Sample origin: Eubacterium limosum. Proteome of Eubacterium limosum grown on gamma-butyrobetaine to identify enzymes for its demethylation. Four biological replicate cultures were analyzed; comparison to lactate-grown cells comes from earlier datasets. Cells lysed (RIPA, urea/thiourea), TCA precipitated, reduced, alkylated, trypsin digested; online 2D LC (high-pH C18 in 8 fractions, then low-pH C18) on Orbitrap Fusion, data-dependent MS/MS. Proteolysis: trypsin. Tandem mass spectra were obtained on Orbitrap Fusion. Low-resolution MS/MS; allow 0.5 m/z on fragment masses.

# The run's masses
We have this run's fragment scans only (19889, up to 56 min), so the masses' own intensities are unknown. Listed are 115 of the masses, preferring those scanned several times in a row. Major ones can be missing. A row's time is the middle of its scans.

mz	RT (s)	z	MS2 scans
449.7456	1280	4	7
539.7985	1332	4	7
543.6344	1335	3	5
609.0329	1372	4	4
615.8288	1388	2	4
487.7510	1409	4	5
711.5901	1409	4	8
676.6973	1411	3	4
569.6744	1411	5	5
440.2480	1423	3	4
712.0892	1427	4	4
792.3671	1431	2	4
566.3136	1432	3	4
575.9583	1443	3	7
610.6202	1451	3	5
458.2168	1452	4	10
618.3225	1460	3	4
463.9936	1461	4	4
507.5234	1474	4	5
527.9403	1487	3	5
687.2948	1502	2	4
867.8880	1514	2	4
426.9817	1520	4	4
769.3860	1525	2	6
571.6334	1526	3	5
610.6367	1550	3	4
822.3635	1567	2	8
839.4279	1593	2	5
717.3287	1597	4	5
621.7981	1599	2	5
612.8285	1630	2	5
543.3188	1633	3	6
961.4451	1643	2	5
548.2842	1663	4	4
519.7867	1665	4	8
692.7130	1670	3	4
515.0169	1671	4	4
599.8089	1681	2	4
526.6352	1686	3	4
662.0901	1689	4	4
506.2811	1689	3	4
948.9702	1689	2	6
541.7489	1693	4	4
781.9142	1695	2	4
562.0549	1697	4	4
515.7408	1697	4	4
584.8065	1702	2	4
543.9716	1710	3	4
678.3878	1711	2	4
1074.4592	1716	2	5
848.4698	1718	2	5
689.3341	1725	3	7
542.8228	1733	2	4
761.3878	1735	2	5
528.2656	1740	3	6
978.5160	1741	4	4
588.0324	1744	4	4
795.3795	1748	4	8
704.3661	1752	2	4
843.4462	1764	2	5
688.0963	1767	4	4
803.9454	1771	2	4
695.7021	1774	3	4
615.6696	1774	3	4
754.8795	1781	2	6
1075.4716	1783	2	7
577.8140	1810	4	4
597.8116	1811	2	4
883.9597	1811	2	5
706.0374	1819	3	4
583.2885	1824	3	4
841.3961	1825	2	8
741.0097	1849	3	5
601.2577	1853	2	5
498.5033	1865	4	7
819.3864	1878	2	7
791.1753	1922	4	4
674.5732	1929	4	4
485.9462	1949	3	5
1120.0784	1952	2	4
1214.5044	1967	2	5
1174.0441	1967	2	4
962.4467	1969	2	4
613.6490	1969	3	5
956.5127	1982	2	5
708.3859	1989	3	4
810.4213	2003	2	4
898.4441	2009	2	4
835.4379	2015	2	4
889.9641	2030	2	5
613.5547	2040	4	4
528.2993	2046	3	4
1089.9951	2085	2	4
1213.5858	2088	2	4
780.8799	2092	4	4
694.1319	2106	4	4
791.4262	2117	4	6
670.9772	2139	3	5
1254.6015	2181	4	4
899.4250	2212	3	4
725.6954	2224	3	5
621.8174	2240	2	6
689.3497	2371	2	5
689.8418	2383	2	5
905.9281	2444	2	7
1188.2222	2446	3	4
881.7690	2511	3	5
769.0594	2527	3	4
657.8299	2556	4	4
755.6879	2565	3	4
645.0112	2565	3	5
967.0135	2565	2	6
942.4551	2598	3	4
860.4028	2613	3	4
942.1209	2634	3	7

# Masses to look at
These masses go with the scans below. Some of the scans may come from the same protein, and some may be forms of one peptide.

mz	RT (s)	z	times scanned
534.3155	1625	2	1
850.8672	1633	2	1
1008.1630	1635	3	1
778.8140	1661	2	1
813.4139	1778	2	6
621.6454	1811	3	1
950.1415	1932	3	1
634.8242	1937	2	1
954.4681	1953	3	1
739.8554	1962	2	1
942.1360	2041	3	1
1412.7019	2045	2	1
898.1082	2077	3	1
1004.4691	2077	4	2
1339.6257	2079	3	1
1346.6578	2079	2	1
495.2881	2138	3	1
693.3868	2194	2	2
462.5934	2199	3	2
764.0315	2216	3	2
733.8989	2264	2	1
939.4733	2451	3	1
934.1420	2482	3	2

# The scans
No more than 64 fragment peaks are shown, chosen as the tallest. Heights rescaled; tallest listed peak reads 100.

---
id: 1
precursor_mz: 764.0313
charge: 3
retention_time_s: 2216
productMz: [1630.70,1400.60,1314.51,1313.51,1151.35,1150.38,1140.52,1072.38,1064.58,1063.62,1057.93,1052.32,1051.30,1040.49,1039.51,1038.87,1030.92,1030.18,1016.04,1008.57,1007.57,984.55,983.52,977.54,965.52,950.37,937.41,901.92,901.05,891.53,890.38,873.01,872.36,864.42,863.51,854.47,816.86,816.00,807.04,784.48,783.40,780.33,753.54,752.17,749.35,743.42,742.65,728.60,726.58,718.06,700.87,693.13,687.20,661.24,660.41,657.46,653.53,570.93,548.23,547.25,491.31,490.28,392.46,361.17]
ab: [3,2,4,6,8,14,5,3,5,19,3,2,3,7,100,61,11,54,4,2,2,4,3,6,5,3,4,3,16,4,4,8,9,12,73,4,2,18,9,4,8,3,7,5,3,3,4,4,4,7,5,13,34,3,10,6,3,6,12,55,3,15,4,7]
Proposed sequence: NVPFFSDEDVYSETLGETIK - 99%
Source protein: Dihydrodipicolinate reductase (B2M23_10835, A0AAC9QUR9)
Fragment assignments: 361.17 = y(3), 490.28 = y(4), 491.31 = y(4) 13C, 547.25 = y(5), 548.23 = y(5) 13C, 570.93 = y(10)^2+, 657.46 = b(11)^2+, 660.41 = y(6), 661.24 = y(6) 13C, 700.87 = b(12)^2+, 742.65 = y(13)^2+, 807.04 = b(14)-H2O^2+ or b(7), 816.00 = b(14)^2+, 863.51 = b(15)-H2O^2+, 872.36 = b(15)^2+ or y(8)-H2O, 890.38 = y(8), 901.05 = b(16)^2+, 965.52 = b(17)^2+, 977.54 = y(9), 1016.04 = b(18)^2+, 1030.18 = y(18)-H2O^2+, 1038.87 = y(18)^2+, 1051.30 = b(9), 1052.32 = b(9) 13C, 1063.62 = b(19)-H2O^2+, 1072.38 = b(19)^2+, 1140.52 = y(10), 1150.38 = b(10), 1151.35 = b(10) 13C, 1313.51 = b(11), 1314.51 = b(11) 13C, 1400.60 = b(12), 1630.70 = b(14)

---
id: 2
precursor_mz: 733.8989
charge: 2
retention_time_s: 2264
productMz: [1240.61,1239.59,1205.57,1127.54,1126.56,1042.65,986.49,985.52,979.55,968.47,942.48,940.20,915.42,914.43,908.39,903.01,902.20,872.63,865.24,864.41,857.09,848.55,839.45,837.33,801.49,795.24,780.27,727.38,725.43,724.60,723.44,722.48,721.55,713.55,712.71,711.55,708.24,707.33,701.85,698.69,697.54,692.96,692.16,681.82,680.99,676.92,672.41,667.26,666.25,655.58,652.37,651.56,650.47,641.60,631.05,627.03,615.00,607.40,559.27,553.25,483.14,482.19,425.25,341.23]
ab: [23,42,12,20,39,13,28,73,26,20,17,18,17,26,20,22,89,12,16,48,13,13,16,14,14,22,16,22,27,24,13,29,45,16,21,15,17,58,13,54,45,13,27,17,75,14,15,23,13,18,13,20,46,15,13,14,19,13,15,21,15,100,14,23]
Proposed sequence: NILFALEIAGYDK - 99%
Source protein: ABC transporter (B2M23_12510, A0AAC9QV92)
Fragment assignments: 341.23 = b(3), 425.25 = y(3), 482.19 = y(4), 483.14 = y(4) 13C, 553.25 = y(5), 559.27 = b(5), 666.25 = y(6), 672.41 = b(6), 676.92 = y(12)^2+, 795.24 = y(7), 801.49 = b(7), 908.39 = y(8), 914.43 = b(8), 915.42 = b(8) 13C, 968.47 = b(9)-NH3, 979.55 = y(9), 985.52 = b(9), 986.49 = b(9) 13C, 1042.65 = b(10), 1126.56 = y(10), 1127.54 = y(10) 13C, 1205.57 = b(11), 1239.59 = y(11), 1240.61 = y(11) 13C

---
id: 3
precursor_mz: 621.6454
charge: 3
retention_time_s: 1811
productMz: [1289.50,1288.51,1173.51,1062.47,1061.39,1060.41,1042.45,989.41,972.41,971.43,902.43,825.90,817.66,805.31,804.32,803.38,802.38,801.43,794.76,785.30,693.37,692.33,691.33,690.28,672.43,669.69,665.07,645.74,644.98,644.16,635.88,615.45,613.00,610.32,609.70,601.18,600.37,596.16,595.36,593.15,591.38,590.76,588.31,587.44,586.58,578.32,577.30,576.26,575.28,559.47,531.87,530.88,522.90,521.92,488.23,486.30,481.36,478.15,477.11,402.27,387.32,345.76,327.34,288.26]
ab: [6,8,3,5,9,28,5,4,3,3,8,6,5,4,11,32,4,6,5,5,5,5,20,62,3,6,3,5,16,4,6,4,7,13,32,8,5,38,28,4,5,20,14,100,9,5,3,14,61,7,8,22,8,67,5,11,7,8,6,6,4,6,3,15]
Proposed sequence: VLLC[Carbamidomethyl]DEATSALDPTTTR - 99%
Source protein: ABC transporter (B2M23_12510, A0AAC9QV92)
Fragment assignments: 288.26 = y(5)^2+, 345.76 = y(6)^2+, 402.27 = y(7)^2+, 478.15 = y(4), 481.36 = y(9)^2+, 486.30 = b(4) or b(9)-H2O^2+, 521.92 = b(10)-H2O^2+, 530.88 = b(10)^2+, 575.28 = y(5), 576.26 = y(5) 13C, 578.32 = b(11)-H2O^2+, 587.44 = b(11)^2+, 601.18 = b(5), 635.88 = b(12)-H2O^2+, 644.98 = b(12)^2+, 690.28 = y(6), 691.33 = y(6) 13C, 801.43 = b(7), 802.38 = b(7) 13C, 803.38 = y(7), 804.32 = y(7) 13C, 825.90 = y(15)^2+, 902.43 = b(8), 971.43 = b(9)-H2O, 989.41 = b(9), 1042.45 = b(10)-H2O, 1060.41 = b(10), 1061.39 = b(10) 13C, 1173.51 = b(11), 1288.51 = b(12), 1289.50 = b(12) 13C

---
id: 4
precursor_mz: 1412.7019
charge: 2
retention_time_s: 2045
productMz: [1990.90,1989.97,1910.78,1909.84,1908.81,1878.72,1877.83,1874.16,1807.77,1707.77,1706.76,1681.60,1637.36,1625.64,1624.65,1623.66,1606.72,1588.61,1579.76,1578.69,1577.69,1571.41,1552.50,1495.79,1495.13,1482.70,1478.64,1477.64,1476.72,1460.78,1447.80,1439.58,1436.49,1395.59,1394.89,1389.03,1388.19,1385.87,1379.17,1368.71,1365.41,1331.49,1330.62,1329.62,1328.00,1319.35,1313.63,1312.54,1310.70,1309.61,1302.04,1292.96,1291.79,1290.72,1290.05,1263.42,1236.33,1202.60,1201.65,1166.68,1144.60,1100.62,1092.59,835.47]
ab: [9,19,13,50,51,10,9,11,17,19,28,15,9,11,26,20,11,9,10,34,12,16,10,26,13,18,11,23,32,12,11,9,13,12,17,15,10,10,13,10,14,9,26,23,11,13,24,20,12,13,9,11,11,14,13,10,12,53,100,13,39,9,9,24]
Proposed sequence: GNAIGMSSVVTTETFQGPVIETQC[Carbamidomethyl]IGK - 90%
Source protein: Dihydrodipicolinate reductase (B2M23_10835, A0AAC9QUR9)
Fragment assignments: 835.47 = y(7), 1100.62 = b(12)-H2O, 1144.60 = y(10), 1201.65 = y(11), 1202.60 = y(11) 13C, 1312.54 = y(12)-NH3, 1329.62 = y(12), 1330.62 = b(14)-H2O, 1331.49 = b(14)-H2O 13C, 1476.72 = y(13), 1495.79 = b(15), 1577.69 = y(14), 1606.72 = b(16)-NH3, 1623.66 = b(16), 1706.76 = y(15), 1707.77 = y(15) 13C, 1807.77 = y(16), 1908.81 = y(17), 1909.84 = y(17) 13C, 1989.97 = b(20), 1990.90 = b(20) 13C

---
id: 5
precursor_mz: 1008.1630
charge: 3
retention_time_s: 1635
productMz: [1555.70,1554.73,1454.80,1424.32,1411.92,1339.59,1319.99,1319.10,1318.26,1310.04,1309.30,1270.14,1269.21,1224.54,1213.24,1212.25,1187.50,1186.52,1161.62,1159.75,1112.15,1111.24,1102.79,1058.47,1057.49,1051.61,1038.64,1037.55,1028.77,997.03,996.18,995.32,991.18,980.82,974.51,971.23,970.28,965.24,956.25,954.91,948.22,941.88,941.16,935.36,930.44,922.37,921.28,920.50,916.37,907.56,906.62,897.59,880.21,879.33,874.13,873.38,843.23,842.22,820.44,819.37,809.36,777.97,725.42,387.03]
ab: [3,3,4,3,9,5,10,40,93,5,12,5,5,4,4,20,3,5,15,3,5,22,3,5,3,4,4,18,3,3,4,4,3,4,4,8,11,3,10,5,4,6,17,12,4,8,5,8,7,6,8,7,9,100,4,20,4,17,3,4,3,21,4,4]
Proposed sequence: ISGEPDTTFYVEKPATVEHTC[Carbamidomethyl]ATVVNR picked at isotope +1 - 99%
Source protein: Dihydrodipicolinate reductase (B2M23_10835, A0AAC9QUR9)
Fragment assignments: 777.97 = y(14)^2+, 819.37 = y(7), 842.22 = y(15)^2+, 879.33 = y(23)^3+, 906.62 = y(16)^2+, 920.50 = y(8), 930.44 = b(9)-H2O, 935.36 = y(25)-H2O^3+, 941.16 = y(25)^3+, 956.25 = y(17)^2+, 970.28 = y(26)^3+, 1037.55 = y(18)^2+, 1051.61 = b(19)^2+, 1057.49 = y(9), 1111.24 = y(19)^2+, 1161.62 = y(20)^2+, 1186.52 = y(10), 1187.50 = y(10) 13C, 1212.25 = y(21)^2+, 1318.26 = y(23)^2+, 1339.59 = b(12), 1424.32 = b(26)^2+, 1454.80 = y(26)^2+, 1554.73 = y(14), 1555.70 = y(14) 13C

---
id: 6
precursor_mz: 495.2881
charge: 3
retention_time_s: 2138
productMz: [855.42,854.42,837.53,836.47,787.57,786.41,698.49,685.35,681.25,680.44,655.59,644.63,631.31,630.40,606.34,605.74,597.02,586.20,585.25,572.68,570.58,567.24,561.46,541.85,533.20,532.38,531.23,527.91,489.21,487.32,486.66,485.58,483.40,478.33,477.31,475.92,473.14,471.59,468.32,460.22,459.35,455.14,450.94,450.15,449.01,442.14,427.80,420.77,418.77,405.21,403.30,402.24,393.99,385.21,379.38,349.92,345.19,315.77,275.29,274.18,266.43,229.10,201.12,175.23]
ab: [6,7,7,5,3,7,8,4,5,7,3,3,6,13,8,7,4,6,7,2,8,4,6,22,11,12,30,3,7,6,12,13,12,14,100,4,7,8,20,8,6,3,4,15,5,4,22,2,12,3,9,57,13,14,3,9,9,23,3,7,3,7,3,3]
Proposed sequence: ETIQILGVVEGAVR - 99%
Source protein: Peptidase S24/S26A/S26B/S26C domain-containing protein (B2M23_18065, A0AAC9QXA7)
Fragment assignments: 175.23 = y(1), 274.18 = y(2), 315.77 = y(6)^2+, 345.19 = y(3), 349.92 = b(6)^2+, 393.99 = y(8)^2+, 402.24 = y(4), 403.30 = y(4) 13C, 418.77 = b(8)-H2O^2+, 427.80 = b(8)^2+, 450.15 = y(9)^2+, 468.32 = b(9)-H2O^2+, 477.31 = b(9)^2+, 531.23 = y(5), 532.38 = y(5) 13C, 541.85 = b(10)^2+, 570.58 = b(11)^2+, 585.25 = b(5), 630.40 = y(6), 631.31 = y(6) 13C, 680.44 = b(6)-H2O, 698.49 = b(6), 786.41 = y(8), 787.57 = y(8) 13C, 836.47 = b(8)-H2O, 854.42 = b(8)

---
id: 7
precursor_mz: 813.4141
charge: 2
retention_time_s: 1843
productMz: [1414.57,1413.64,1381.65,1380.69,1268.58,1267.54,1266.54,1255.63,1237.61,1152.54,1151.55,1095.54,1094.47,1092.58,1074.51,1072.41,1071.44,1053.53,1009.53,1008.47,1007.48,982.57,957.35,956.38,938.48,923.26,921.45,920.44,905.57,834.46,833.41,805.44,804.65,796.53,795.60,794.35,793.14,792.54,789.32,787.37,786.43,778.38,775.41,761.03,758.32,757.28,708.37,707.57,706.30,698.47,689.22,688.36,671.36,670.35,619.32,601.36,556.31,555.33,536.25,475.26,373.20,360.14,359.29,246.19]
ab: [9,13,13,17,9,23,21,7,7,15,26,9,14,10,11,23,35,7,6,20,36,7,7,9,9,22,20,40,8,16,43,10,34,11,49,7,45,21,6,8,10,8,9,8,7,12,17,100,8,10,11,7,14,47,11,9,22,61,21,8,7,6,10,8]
Proposed sequence: IVFDGSSSYDPVIAR - 99%
Source protein: ABC transporter (B2M23_12510, A0AAC9QV92)
Fragment assignments: 246.19 = y(2), 359.29 = y(3), 360.14 = b(3), 475.26 = b(4), 555.33 = y(5), 556.31 = y(5) 13C, 601.36 = b(6)-H2O, 619.32 = b(6), 670.35 = y(6), 671.36 = y(6) 13C, 688.36 = b(7)-H2O, 698.47 = y(13)-H2O^2+, 706.30 = b(7), 707.57 = y(13)^2+, 775.41 = b(8)-H2O, 793.14 = b(8), 804.65 = parent-H2O^2+, 833.41 = y(7), 834.46 = y(7) 13C, 920.44 = y(8), 921.45 = y(8) 13C, 938.48 = b(9)-H2O, 956.38 = b(9), 957.35 = b(9) 13C, 1007.48 = y(9), 1008.47 = y(9) 13C, 1053.53 = b(10)-H2O, 1071.44 = b(10), 1072.41 = b(10) 13C, 1094.47 = y(10), 1095.54 = y(10) 13C, 1151.55 = y(11), 1152.54 = y(11) 13C, 1266.54 = y(12), 1267.54 = b(12), 1268.58 = b(12) 13C, 1380.69 = b(13), 1381.65 = b(13) 13C, 1413.64 = y(13), 1414.57 = y(13) 13C

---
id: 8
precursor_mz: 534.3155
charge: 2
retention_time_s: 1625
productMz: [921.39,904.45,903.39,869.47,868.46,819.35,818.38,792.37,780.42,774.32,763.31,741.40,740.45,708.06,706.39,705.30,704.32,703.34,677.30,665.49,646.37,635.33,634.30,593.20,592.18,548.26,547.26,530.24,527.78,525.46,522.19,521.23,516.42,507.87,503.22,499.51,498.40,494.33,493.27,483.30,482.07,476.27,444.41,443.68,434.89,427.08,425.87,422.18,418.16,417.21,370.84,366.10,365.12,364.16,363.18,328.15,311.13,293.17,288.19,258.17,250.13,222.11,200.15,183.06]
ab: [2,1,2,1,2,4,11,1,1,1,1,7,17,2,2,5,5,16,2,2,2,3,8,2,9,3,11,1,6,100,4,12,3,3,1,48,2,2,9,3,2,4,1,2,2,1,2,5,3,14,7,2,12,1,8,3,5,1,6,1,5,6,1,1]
Proposed sequence: QAQPIIEIR - 99%
Source protein: ABC transporter (B2M23_12510, A0AAC9QV92)
Fragment assignments: 288.19 = y(2), 311.13 = b(3)-NH3, 328.15 = b(3), 370.84 = y(6)^2+, 417.21 = y(3), 418.16 = y(3) 13C, 521.23 = b(5)-NH3, 522.19 = b(5)-NH3 13C, 525.46 = parent-H2O^2+, 634.30 = b(6)-NH3, 635.33 = b(6)-NH3 13C, 740.45 = y(6), 741.40 = y(6) 13C, 868.46 = y(7), 869.47 = y(7) 13C

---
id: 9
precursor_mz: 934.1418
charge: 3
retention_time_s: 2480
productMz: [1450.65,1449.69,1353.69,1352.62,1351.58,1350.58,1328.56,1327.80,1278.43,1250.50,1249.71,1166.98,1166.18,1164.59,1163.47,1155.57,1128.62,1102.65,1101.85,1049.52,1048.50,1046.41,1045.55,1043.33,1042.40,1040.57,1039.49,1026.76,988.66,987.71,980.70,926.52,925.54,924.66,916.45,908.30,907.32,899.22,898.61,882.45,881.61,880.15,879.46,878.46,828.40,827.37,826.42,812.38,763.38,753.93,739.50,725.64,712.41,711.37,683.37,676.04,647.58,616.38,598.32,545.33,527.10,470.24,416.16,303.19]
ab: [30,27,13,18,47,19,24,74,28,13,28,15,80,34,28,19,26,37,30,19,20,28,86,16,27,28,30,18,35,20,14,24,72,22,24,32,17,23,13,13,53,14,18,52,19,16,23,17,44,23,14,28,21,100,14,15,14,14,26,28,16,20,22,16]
Proposed sequence: GAEIVGAIDVNPDVVGMDIGDFAELGVK - 99%
Source protein: Dihydrodipicolinate reductase (B2M23_10835, A0AAC9QUR9)
Fragment assignments: 303.19 = y(3), 416.16 = y(4), 470.24 = b(5), 545.33 = y(5), 598.32 = b(7), 616.38 = y(6), 676.04 = b(14)^2+, 683.37 = a(8), 711.37 = b(8), 712.41 = b(8) 13C, 725.64 = b(15)^2+ or y(14)^2+, 753.93 = b(16)^2+, 763.38 = y(7), 826.42 = b(9), 827.37 = b(9) 13C, 878.46 = y(8), 879.46 = y(8) 13C, 881.61 = y(17)^2+, 924.66 = b(19)-H2O^2+, 925.54 = b(10), 926.52 = b(10) 13C, 1039.49 = b(11), 1045.55 = y(20)^2+, 1048.50 = y(10), 1128.62 = b(23)^2+ or y(22)-H2O^2+, 1163.47 = y(11), 1166.18 = y(23)^2+, 1249.71 = b(25)^2+, 1327.80 = b(27)^2+, 1350.58 = b(14), 1351.58 = y(13), 1352.62 = y(13) 13C, 1449.69 = b(15), 1450.65 = y(14)

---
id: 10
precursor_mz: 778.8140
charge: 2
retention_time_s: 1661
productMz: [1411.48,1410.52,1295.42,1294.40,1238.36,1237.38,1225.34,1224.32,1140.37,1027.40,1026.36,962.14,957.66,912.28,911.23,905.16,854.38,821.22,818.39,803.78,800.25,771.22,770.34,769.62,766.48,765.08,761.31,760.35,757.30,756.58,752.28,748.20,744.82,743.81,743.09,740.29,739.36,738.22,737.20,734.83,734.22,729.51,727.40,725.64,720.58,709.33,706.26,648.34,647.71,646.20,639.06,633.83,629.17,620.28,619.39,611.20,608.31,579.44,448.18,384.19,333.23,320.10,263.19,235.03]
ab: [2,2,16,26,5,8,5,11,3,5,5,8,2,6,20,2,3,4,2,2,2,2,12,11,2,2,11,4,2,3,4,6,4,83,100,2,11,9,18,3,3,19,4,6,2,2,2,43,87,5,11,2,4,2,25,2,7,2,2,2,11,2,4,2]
Proposed sequence: VYGPNDGDMC[Carbamidomethyl]DWK - 99%
Source protein: Dihydrodipicolinate reductase (B2M23_10835, A0AAC9QUR9)
Fragment assignments: 235.03 = a(2), 263.19 = b(2), 320.10 = b(3), 333.23 = y(2), 448.18 = y(3), 608.31 = y(4), 619.39 = y(10)^2+, 629.17 = b(6)-NH3, 646.20 = b(6), 647.71 = y(11)^2+, 729.51 = y(12)^2+, 739.36 = y(5), 740.29 = y(5) 13C, 769.62 = parent-H2O^2+, 800.25 = b(8)-H2O, 854.38 = y(6), 911.23 = y(7), 912.28 = y(7) 13C, 1026.36 = y(8), 1140.37 = y(9), 1224.32 = b(11), 1225.34 = b(11) 13C, 1237.38 = y(10), 1238.36 = y(10) 13C, 1294.40 = y(11), 1295.42 = y(11) 13C, 1410.52 = b(12), 1411.48 = b(12) 13C

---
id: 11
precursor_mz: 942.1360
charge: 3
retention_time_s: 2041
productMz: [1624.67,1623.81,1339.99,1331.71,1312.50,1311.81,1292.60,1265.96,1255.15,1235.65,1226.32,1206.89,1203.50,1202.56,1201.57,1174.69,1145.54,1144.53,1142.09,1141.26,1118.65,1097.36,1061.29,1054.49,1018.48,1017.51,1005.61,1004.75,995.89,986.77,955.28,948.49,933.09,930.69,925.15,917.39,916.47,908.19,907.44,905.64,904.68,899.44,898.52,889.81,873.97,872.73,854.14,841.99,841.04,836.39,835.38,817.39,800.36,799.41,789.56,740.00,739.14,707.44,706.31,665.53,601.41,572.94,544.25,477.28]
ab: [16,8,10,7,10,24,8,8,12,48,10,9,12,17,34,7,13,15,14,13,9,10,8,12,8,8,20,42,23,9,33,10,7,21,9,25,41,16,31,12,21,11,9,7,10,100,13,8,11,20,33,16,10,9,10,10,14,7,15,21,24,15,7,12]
The same neutral mass as scan 4, at another charge and at about the same time. Shared peaks include scan 4's b(16), y(7), y(10) and y(11).
Proposed sequence: GNAIGMSSVVTTETFQGPVIETQC[Carbamidomethyl]IGK - 99%
Source protein: Dihydrodipicolinate reductase (B2M23_10835, A0AAC9QUR9)
Fragment assignments: 477.28 = y(4), 544.25 = b(6), 572.94 = y(10)^2+, 601.41 = y(11)^2+, 665.53 = y(12)^2+, 706.31 = y(6), 707.44 = y(6) 13C, 739.14 = y(13)^2+, 789.56 = y(14)^2+, 799.41 = b(9)-H2O, 800.36 = b(9)-NH3, 817.39 = b(9), 835.38 = y(7), 836.39 = y(7) 13C, 841.04 = b(17)^2+, 854.14 = y(15)^2+, 889.81 = b(18)^2+, 899.44 = b(10)-NH3, 904.68 = y(16)^2+, 916.47 = b(10), 917.39 = b(10) 13C, 948.49 = y(8), 955.28 = y(17)^2+, 1004.75 = y(18)^2+, 1017.51 = b(11), 1054.49 = y(19)^2+, 1118.65 = b(12), 1141.26 = y(21)^2+, 1144.53 = y(10), 1145.54 = y(10) 13C, 1174.69 = b(23)^2+, 1201.57 = y(11), 1202.56 = y(11) 13C, 1206.89 = y(22)^2+, 1623.81 = b(16)

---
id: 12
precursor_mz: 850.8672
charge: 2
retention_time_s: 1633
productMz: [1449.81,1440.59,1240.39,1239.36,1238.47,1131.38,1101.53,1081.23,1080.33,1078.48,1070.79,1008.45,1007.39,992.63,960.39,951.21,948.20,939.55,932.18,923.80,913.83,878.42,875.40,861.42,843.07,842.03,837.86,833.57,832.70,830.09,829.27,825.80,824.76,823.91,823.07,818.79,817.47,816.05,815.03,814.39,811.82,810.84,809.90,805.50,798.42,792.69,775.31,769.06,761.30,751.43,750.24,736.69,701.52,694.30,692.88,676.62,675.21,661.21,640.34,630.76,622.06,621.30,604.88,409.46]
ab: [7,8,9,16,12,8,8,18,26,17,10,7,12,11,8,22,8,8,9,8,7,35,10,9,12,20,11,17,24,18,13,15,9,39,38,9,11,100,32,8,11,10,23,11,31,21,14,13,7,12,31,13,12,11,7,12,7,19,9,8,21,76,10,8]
Proposed sequence: LDAYC[Carbamidomethyl]AEQEPDFSR - 99%
Source protein: Pseudouridine synthase (B2M23_09985, A0AAC9W3F7)
Fragment assignments: 621.30 = y(5), 694.30 = b(6), 701.52 = y(11)^2+, 736.69 = y(12)^2+, 750.24 = y(6), 751.43 = y(6) 13C, 823.07 = b(7), 842.03 = parent-H2O^2+, 878.42 = y(7), 951.21 = b(8), 1007.39 = y(8), 1008.45 = y(8) 13C, 1078.48 = y(9), 1080.33 = b(9), 1081.23 = b(9) 13C, 1238.47 = y(10)

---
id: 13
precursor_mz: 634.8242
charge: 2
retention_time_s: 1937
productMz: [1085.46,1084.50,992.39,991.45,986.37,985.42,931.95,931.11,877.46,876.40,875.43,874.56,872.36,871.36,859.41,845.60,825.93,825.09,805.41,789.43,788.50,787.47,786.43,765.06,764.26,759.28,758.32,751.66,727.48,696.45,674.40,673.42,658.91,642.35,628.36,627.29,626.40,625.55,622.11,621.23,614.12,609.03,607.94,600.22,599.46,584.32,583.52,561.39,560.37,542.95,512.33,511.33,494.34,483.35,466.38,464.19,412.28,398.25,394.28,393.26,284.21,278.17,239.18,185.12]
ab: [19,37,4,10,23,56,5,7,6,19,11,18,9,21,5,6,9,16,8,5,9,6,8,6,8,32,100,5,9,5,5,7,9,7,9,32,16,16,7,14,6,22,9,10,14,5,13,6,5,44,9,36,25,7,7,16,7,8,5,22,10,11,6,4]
Proposed sequence: ALVNIMYADMK - 99%
Source protein: ABC transporter (B2M23_12510, A0AAC9QV92)
Fragment assignments: 185.12 = b(2), 278.17 = y(2), 284.21 = b(3), 393.26 = y(3), 394.28 = y(3) 13C, 398.25 = b(4), 464.19 = y(4), 483.35 = a(5), 494.34 = b(5)-NH3, 511.33 = b(5), 512.33 = b(5) 13C, 542.95 = y(9)^2+, 599.46 = y(10)^2+, 627.29 = y(5), 628.36 = y(5) 13C, 642.35 = b(6), 758.32 = y(6), 759.28 = y(6) 13C, 805.41 = b(7), 859.41 = b(8)-NH3, 871.36 = y(7), 872.36 = y(7) 13C, 876.40 = b(8), 877.46 = b(8) 13C, 985.42 = y(8), 986.37 = y(8) 13C, 991.45 = b(9), 992.39 = b(9) 13C, 1084.50 = y(9), 1085.46 = y(9) 13C

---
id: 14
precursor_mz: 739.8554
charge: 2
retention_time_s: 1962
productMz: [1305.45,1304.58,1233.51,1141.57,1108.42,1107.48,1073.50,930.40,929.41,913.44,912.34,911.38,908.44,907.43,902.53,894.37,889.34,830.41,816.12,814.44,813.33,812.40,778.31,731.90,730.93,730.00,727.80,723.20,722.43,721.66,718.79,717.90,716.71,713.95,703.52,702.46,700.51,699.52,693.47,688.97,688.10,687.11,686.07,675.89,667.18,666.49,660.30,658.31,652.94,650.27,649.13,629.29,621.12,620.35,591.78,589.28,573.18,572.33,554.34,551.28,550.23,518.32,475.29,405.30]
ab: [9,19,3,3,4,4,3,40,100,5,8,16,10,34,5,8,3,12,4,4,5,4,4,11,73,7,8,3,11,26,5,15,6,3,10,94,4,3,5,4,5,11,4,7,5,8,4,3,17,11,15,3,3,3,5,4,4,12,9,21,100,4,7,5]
Proposed sequence: SNGLTVEEVPDYVG - 99%
Source protein: ABC transporter (B2M23_12510, A0AAC9QV92)
Fragment assignments: 550.23 = y(5), 551.28 = y(5) 13C, 554.34 = b(6)-H2O, 572.33 = b(6), 573.18 = b(6) 13C, 730.93 = parent-H2O^2+, 778.31 = y(7), 812.40 = b(8)-H2O, 813.33 = b(8)-NH3, 830.41 = b(8), 889.34 = y(8)-H2O, 907.43 = y(8), 908.44 = y(8) 13C, 911.38 = b(9)-H2O, 912.34 = b(9)-H2O 13C, 929.41 = b(9), 930.40 = b(9) 13C, 1107.48 = y(10), 1141.57 = b(11), 1304.58 = b(12), 1305.45 = b(12) 13C

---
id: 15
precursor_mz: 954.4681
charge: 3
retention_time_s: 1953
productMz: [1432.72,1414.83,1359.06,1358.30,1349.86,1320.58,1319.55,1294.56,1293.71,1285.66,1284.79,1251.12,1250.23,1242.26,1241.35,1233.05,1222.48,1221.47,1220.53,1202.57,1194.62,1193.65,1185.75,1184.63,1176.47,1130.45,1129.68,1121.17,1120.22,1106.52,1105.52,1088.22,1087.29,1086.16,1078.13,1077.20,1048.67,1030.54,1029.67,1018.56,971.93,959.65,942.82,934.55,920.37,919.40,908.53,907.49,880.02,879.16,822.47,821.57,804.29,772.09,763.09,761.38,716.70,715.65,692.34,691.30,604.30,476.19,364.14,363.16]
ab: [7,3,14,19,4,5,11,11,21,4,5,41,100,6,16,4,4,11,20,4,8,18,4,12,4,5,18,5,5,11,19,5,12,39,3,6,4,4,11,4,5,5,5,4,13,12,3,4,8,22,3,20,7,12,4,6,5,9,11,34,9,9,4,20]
Proposed sequence: C[Carbamidomethyl]MNLLEKPTEGGVLVDGEDISQISEK - 99%
Source protein: ABC transporter (B2M23_12510, A0AAC9QV92)
Fragment assignments: 363.16 = y(3), 364.14 = y(3) 13C, 476.19 = y(4), 604.30 = y(5), 691.30 = y(6), 692.34 = y(6) 13C, 715.65 = b(13)^2+, 761.38 = b(6), 772.09 = b(14)^2+, 804.29 = y(7), 821.57 = b(15)^2+, 879.16 = b(16)^2+ or y(17)-H2O^2+, 907.49 = b(17)^2+, 919.40 = y(8), 971.93 = b(18)^2+, 1029.67 = b(19)^2+, 1086.16 = b(20)^2+, 1105.52 = y(10), 1106.52 = y(10) 13C, 1129.68 = b(21)^2+, 1184.63 = b(22)-H2O^2+, 1193.65 = b(22)^2+, 1202.57 = y(11)-H2O, 1220.53 = y(11), 1221.47 = y(11) 13C, 1250.23 = b(23)^2+, 1293.71 = b(24)^2+, 1319.55 = y(12), 1320.58 = y(12) 13C, 1358.30 = b(25)^2+, 1432.72 = y(13)

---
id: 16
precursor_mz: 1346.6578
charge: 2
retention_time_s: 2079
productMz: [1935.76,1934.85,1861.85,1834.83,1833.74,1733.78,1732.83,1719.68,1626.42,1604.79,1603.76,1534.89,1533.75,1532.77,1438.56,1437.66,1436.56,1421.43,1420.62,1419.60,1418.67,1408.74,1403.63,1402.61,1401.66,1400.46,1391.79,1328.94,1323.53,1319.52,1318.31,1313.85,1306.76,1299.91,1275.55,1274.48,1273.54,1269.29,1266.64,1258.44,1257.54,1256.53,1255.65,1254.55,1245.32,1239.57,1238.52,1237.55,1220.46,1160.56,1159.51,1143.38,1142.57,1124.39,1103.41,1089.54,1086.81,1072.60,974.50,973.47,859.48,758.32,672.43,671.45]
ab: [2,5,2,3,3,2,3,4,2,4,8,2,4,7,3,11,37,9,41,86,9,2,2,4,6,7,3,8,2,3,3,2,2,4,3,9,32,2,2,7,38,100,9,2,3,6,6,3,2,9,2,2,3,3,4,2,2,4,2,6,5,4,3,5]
Proposed sequence: GINAITTC[Carbamidomethyl]EEAIYPWNTSPAITNR - 99%
Source protein: Dihydrodipicolinate reductase (B2M23_10835, A0AAC9QUR9)
Fragment assignments: 758.32 = y(7), 859.48 = y(8), 973.47 = y(9), 974.50 = y(9) 13C, 1072.60 = b(10)-NH3, 1089.54 = b(10), 1159.51 = y(10), 1160.56 = b(11), 1238.52 = y(11)-H2O, 1239.57 = y(11)-NH3, 1255.65 = b(12)-H2O, 1256.53 = y(11), 1257.54 = y(11) 13C, 1273.54 = b(12), 1274.48 = b(12) 13C, 1318.31 = y(23)^2+, 1418.67 = b(13)-H2O, 1419.60 = y(12), 1420.62 = y(12) 13C, 1436.56 = b(13), 1437.66 = b(13) 13C, 1532.77 = y(13), 1603.76 = y(14), 1604.79 = y(14) 13C, 1719.68 = b(15), 1732.83 = y(15), 1733.78 = y(15) 13C, 1833.74 = b(16), 1834.83 = b(16) 13C, 1861.85 = y(16), 1934.85 = b(17), 1935.76 = b(17) 13C

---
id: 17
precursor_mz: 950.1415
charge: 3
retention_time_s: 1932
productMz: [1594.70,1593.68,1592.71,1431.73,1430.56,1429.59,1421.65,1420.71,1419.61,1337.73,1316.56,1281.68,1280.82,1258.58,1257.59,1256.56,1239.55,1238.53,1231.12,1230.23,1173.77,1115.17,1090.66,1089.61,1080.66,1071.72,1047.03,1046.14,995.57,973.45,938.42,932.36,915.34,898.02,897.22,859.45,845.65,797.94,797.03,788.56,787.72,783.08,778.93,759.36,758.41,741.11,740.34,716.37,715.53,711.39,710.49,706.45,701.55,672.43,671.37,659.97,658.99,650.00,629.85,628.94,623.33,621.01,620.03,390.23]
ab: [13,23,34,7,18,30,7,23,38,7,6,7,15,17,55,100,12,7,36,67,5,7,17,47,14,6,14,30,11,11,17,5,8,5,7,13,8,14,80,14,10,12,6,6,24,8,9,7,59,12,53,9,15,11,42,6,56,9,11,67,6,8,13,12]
Against scan 16, this peptide measures about 156.10 Da heavier. Shared peaks include that scan's y(7), y(8), y(9), y(11) and y(12). Moved by the same mass: that scan's b(11) to 1316.56 (b(12) here), b(12) to 1429.59 (b(13) here), b(13) to 1592.71 (b(14) here).
Proposed sequence: RGINAITTC[Carbamidomethyl]EEAIYPWNTSPAITNR - 99%
Source protein: Dihydrodipicolinate reductase (B2M23_10835, A0AAC9QUR9)
Fragment assignments: 390.23 = y(3), 623.33 = b(11)^2+, 628.94 = y(11)^2+, 650.00 = b(12)-H2O^2+, 658.99 = b(12)^2+, 671.37 = y(6), 672.43 = y(6) 13C, 706.45 = b(13)-H2O^2+, 710.49 = y(12)^2+, 715.53 = b(13)^2+, 740.34 = y(7)-H2O, 758.41 = y(7), 759.36 = y(7) 13C, 797.03 = b(14)^2+, 845.65 = b(15)^2+, 859.45 = y(8), 938.42 = b(16)^2+, 973.45 = y(9), 995.57 = b(17)^2+, 1046.14 = b(18)^2+, 1080.66 = b(19)-H2O^2+, 1089.61 = b(19)^2+, 1173.77 = b(21)^2+, 1230.23 = b(22)^2+, 1238.53 = y(11)-H2O, 1239.55 = y(11)-NH3, 1256.56 = y(11), 1257.59 = y(11) 13C, 1280.82 = b(23)^2+, 1316.56 = b(12), 1419.61 = y(12), 1420.71 = y(12) 13C, 1429.59 = b(13), 1430.56 = b(13) 13C, 1592.71 = b(14), 1593.68 = b(14) 13C

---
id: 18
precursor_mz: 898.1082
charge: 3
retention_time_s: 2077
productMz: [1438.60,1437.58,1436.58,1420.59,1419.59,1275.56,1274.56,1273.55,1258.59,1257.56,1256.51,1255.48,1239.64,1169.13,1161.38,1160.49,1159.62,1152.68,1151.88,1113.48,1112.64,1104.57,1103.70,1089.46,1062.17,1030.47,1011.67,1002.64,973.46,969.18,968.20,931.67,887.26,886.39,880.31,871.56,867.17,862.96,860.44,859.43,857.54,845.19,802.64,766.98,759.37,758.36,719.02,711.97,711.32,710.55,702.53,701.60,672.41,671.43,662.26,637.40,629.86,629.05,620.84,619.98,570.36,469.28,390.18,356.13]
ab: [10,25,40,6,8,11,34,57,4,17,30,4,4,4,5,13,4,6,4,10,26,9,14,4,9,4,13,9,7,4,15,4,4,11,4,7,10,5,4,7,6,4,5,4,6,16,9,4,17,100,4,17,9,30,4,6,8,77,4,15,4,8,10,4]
The same neutral mass as scan 16, in a different charge state and at about the same time. Recurring here: scan 16's b(11), b(12), b(13), y(7), y(8), y(9), y(10) and y(11).
Proposed sequence: GINAITTC[Carbamidomethyl]EEAIYPWNTSPAITNR - 99%
Source protein: Dihydrodipicolinate reductase (B2M23_10835, A0AAC9QUR9)
Fragment assignments: 356.13 = b(4), 390.18 = y(3), 469.28 = b(5), 570.36 = b(6), 629.05 = y(11)^2+, 637.40 = b(12)^2+, 671.43 = y(6) or b(7), 710.55 = y(12)^2+, 719.02 = b(13)^2+, 758.36 = y(7), 759.37 = y(7) 13C, 766.98 = y(13)^2+, 802.64 = y(14)^2+, 859.43 = y(8), 867.17 = y(15)^2+, 931.67 = y(16)^2+, 968.20 = b(17)^2+, 973.46 = y(9), 1002.64 = b(18)-H2O^2+ or y(17)-H2O^2+, 1011.67 = y(17)^2+ or b(18)^2+, 1062.17 = y(18)^2+, 1089.46 = b(10), 1103.70 = y(19)-H2O^2+, 1112.64 = y(19)^2+, 1159.62 = y(10), 1160.49 = b(11), 1161.38 = b(11) 13C, 1169.13 = y(20)^2+, 1239.64 = y(11)-NH3, 1256.51 = y(11), 1257.56 = y(11) 13C, 1273.55 = b(12), 1274.56 = b(12) 13C, 1436.58 = b(13), 1437.58 = b(13) 13C

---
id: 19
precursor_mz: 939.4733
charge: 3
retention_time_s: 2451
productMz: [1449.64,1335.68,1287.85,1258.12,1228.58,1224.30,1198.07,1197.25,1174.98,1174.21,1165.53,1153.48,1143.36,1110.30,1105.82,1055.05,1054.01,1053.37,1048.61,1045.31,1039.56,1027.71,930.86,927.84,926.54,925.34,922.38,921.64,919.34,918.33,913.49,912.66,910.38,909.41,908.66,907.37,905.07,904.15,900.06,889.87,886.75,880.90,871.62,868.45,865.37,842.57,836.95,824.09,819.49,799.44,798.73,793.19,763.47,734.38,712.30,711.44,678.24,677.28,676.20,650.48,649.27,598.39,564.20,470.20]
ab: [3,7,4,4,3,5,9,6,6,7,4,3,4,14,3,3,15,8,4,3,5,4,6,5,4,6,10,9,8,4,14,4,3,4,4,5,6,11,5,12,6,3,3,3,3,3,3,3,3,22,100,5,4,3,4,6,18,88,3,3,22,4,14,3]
Against scan 9, this peptide measures about 15.99 Da heavier. The peaks in common include scan 9's b(5), b(8), b(11), y(7) and y(10). Moved by the same mass, divided by the ion's charge: scan 9's y(17)^2+ to 889.87, y(20)^2+ to 1053.37, y(23)^2+ to 1174.21.
Proposed sequence: GAEIVGAIDVNPDVVGM[Oxidation]DIGDFAELGVK - 60% / GAEIVGAIDVNPDIVGM[Oxidation]DVGDFAELGVK - 30%
The evidence is split between these peptides.
Source protein: Dihydrodipicolinate reductase (B2M23_10835, A0AAC9QUR9), if the peptide is right
Fragment assignments (top candidate): 470.20 = b(5), 711.44 = b(8), 763.47 = y(7), 889.87 = y(17)^2+, 1039.56 = b(11), 1048.61 = y(10), 1053.37 = y(20)^2+, 1110.30 = y(21)^2+, 1174.21 = y(23)^2+

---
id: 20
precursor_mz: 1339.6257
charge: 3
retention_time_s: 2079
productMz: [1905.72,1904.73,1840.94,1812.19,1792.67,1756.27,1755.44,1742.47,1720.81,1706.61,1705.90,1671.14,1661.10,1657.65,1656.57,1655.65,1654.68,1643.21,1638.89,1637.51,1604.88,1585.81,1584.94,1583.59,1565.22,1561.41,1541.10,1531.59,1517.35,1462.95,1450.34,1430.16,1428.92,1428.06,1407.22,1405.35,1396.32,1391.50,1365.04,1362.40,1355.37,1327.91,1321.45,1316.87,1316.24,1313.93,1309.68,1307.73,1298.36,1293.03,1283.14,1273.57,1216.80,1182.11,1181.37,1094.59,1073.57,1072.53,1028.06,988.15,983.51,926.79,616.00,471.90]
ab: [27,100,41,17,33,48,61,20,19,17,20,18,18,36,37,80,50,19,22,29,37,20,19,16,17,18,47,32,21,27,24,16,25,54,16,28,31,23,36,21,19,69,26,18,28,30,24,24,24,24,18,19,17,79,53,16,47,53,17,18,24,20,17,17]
Proposed sequence: AHGAGLTAEEFEEQIAHPETLEPSYVWN[Deamidated]SNEALC[Carbamidomethyl]SK picked at isotope +1 - 15% / AHGAGLTAEEFEEQIAHPETLEPSYVWNSN[Deamidated]EALC[Carbamidomethyl]SK picked at isotope +1 - 15% / AHGAGLTAEEFEEQIAHPETLEPSYVWNSNEALC[Carbamidomethyl]SK picked at isotope +2 - 10% / none of these - 60%
A deamidated peptide is hard to tell from a heavier isotope of the unmodified one.
Source protein: Dihydrodipicolinate reductase (B2M23_10835, A0AAC9QUR9), if the peptide is right
Fragment assignments (top candidate): 1181.37 = b(22)^2+ or y(20)^2+, 1273.57 = y(22)^2+ or b(24)^2+, 1583.59 = b(15), 1604.88 = y(27)^2+, 1654.68 = b(16), 1655.65 = y(14), 1656.57 = y(14) 13C, 1755.44 = y(30)^2+ or b(32)^2+, 1812.19 = y(31)^2+ or b(33)^2+, 1904.73 = y(34)^2+

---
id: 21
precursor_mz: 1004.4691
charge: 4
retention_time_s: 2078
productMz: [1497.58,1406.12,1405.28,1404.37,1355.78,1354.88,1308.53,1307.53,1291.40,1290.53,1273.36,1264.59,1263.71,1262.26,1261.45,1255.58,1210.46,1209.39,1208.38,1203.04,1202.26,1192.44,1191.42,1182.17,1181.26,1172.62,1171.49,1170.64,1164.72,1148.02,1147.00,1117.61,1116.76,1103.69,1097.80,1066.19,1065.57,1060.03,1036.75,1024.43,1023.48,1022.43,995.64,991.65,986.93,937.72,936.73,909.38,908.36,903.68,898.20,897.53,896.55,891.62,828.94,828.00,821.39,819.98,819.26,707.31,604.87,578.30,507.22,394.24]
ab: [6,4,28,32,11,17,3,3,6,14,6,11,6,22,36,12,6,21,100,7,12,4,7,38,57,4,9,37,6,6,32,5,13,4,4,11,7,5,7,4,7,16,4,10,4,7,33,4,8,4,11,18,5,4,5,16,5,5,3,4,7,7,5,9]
Proposed sequence: AHGAGLTAEEFEEQIAHPETLEPSYVWNSNEALC[Carbamidomethyl]SK - 99%
Source protein: Dihydrodipicolinate reductase (B2M23_10835, A0AAC9QUR9)
Fragment assignments: 394.24 = y(3) or b(5), 578.30 = y(5), 604.87 = y(10)^2+, 707.31 = y(6), 821.39 = y(7), 828.00 = b(16)^2+ or y(14)^2+, 896.55 = b(17)^2+, 908.36 = y(8), 909.38 = y(8) 13C, 936.73 = b(26)^3+, 1022.43 = y(9), 1023.48 = y(9) 13C, 1060.03 = b(20)^2+, 1116.76 = b(21)^2+, 1147.00 = b(31)^3+, 1170.64 = y(30)^3+ or b(32)^3+, 1181.26 = y(20)^2+ or b(22)^2+, 1208.38 = y(10), 1209.39 = y(10) 13C, 1261.45 = b(34)^3+, 1290.53 = b(35)^3+ or y(11)-NH3, 1307.53 = y(11), 1308.53 = y(11) 13C, 1354.88 = b(25)^2+, 1404.37 = b(26)^2+

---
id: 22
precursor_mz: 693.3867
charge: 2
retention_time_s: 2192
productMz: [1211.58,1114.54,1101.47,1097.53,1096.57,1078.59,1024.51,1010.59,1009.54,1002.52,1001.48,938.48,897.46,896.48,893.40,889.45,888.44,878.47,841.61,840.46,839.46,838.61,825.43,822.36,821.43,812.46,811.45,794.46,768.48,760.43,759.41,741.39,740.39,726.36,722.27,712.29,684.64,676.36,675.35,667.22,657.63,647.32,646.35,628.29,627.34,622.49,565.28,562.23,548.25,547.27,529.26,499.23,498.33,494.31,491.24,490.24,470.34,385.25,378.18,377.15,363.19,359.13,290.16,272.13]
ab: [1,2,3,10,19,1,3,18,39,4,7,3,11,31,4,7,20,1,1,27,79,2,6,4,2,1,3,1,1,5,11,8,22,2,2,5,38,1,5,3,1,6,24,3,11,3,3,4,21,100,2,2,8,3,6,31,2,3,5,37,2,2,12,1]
Proposed sequence: AAELLELVGLSDR - 99%
Source protein: ABC transporter (B2M23_12510, A0AAC9QV92)
Fragment assignments: 290.16 = y(2), 377.15 = y(3), 378.18 = y(3) 13C, 385.25 = b(4), 490.24 = y(4), 491.24 = y(4) 13C, 498.33 = b(5), 499.23 = b(5) 13C, 529.26 = y(5)-H2O, 547.27 = y(5), 548.25 = y(5) 13C, 622.49 = y(11)^2+, 627.34 = b(6), 646.35 = y(6), 647.32 = y(6) 13C, 684.64 = parent-H2O^2+, 740.39 = b(7), 759.41 = y(7), 760.43 = y(7) 13C, 811.45 = a(8), 821.43 = b(8)-H2O, 839.46 = b(8), 840.46 = b(8) 13C, 878.47 = b(9)-H2O, 888.44 = y(8), 889.45 = y(8) 13C, 896.48 = b(9), 897.46 = b(9) 13C, 1001.48 = y(9), 1002.52 = y(9) 13C, 1009.54 = b(10), 1010.59 = b(10) 13C, 1078.59 = b(11)-H2O, 1096.57 = b(11), 1097.53 = b(11) 13C, 1114.54 = y(10), 1211.58 = b(12)

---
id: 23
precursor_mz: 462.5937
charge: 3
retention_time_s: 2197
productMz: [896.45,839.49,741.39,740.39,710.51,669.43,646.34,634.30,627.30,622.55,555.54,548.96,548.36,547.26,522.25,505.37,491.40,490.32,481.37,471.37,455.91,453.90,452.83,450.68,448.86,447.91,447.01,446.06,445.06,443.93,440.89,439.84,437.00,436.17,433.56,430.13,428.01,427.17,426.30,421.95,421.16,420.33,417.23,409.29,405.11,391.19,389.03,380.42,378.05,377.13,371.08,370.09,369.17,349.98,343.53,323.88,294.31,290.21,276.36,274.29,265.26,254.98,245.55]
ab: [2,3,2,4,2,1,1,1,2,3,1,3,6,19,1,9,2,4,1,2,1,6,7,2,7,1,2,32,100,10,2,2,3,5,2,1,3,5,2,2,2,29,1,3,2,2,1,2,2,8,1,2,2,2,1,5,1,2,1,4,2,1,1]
The same neutral mass as scan 22, at another charge and at about the same time. The peaks in common include that scan's b(7), b(8), y(2), y(3), y(4), y(5) and y(11)^2+.
Proposed sequence: AAELLELVGLSDR - 99%
Source protein: ABC transporter (B2M23_12510, A0AAC9QV92)
Fragment assignments: 274.29 = y(5)^2+, 290.21 = y(2), 323.88 = y(6)^2+, 377.13 = y(3), 378.05 = y(3) 13C, 380.42 = y(7)^2+, 420.33 = b(8)^2+, 439.84 = b(9)-H2O^2+, 445.06 = y(8)^2+, 448.86 = b(9)^2+, 490.32 = y(4), 491.40 = y(4) 13C, 505.37 = b(10)^2+, 547.26 = y(5), 548.36 = y(5) 13C, 622.55 = y(11)^2+, 740.39 = b(7), 839.49 = b(8)

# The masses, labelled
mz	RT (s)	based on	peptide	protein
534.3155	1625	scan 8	QAQPIIEIR	ABC transporter (A0AAC9QV92)
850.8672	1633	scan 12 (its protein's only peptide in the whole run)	LDAYC[Carbamidomethyl]AEQEPDFSR	Pseudouridine synthase (A0AAC9W3F7) (rests on one peptide)
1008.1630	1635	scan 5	ISGEPDTTFYVEKPATVEHTC[Carbamidomethyl]ATVVNR picked at isotope +1	Dihydrodipicolinate reductase (A0AAC9QUR9)
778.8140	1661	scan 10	VYGPNDGDMC[Carbamidomethyl]DWK	Dihydrodipicolinate reductase (A0AAC9QUR9)
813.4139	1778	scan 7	IVFDGSSSYDPVIAR	ABC transporter (A0AAC9QV92)
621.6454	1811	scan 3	VLLC[Carbamidomethyl]DEATSALDPTTTR	ABC transporter (A0AAC9QV92)
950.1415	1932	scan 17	RGINAITTC[Carbamidomethyl]EEAIYPWNTSPAITNR	Dihydrodipicolinate reductase (A0AAC9QUR9)
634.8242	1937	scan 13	ALVNIMYADMK	ABC transporter (A0AAC9QV92)
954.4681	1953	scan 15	C[Carbamidomethyl]MNLLEKPTEGGVLVDGEDISQISEK	ABC transporter (A0AAC9QV92)
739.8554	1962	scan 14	SNGLTVEEVPDYVG	ABC transporter (A0AAC9QV92)
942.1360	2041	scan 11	GNAIGMSSVVTTETFQGPVIETQC[Carbamidomethyl]IGK	Dihydrodipicolinate reductase (A0AAC9QUR9)
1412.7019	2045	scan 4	GNAIGMSSVVTTETFQGPVIETQC[Carbamidomethyl]IGK	Dihydrodipicolinate reductase (A0AAC9QUR9)
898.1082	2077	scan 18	GINAITTC[Carbamidomethyl]EEAIYPWNTSPAITNR	Dihydrodipicolinate reductase (A0AAC9QUR9)
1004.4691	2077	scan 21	AHGAGLTAEEFEEQIAHPETLEPSYVWNSNEALC[Carbamidomethyl]SK	Dihydrodipicolinate reductase (A0AAC9QUR9)
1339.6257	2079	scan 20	AHGAGLTAEEFEEQIAHPETLEPSYVWN[Deamidated]SNEALC[Carbamidomethyl]SK picked at isotope +1 (only a guess)	Dihydrodipicolinate reductase (A0AAC9QUR9), if the peptide is right
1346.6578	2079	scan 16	GINAITTC[Carbamidomethyl]EEAIYPWNTSPAITNR	Dihydrodipicolinate reductase (A0AAC9QUR9)
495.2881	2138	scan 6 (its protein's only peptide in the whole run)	ETIQILGVVEGAVR	Peptidase S24/S26A/S26B/S26C domain-containing protein (A0AAC9QXA7) (rests on one peptide)
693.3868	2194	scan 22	AAELLELVGLSDR	ABC transporter (A0AAC9QV92)
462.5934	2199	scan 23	AAELLELVGLSDR	ABC transporter (A0AAC9QV92)
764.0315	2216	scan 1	NVPFFSDEDVYSETLGETIK	Dihydrodipicolinate reductase (A0AAC9QUR9)
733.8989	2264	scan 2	NILFALEIAGYDK	ABC transporter (A0AAC9QV92)
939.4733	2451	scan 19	GAEIVGAIDVNPDVVGM[Oxidation]DIGDFAELGVK (uncertain)	Dihydrodipicolinate reductase (A0AAC9QUR9), if the peptide is right
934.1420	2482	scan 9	GAEIVGAIDVNPDVVGMDIGDFAELGVK	Dihydrodipicolinate reductase (A0AAC9QUR9)

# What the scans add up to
- Scans 1, 4, 5, 9, 10, 11, 16, 17, 18 and 21: 8 peptides of Dihydrodipicolinate reductase (B2M23_10835, A0AAC9QUR9). These scans cover residues 28-55, 97-121, 178-213, 225-244 and 246-312 of its 347 residues. Scans 19 and 20 may belong here too.
- Scans 2, 3, 7, 8, 13, 14, 15, 22 and 23: 8 peptides of ABC transporter (B2M23_12510, A0AAC9QV92). These scans cover residues 8-16, 61-86, 113-125, 132-144, 172-188, 270-284, 291-301 and 331-344 of its 344 residues.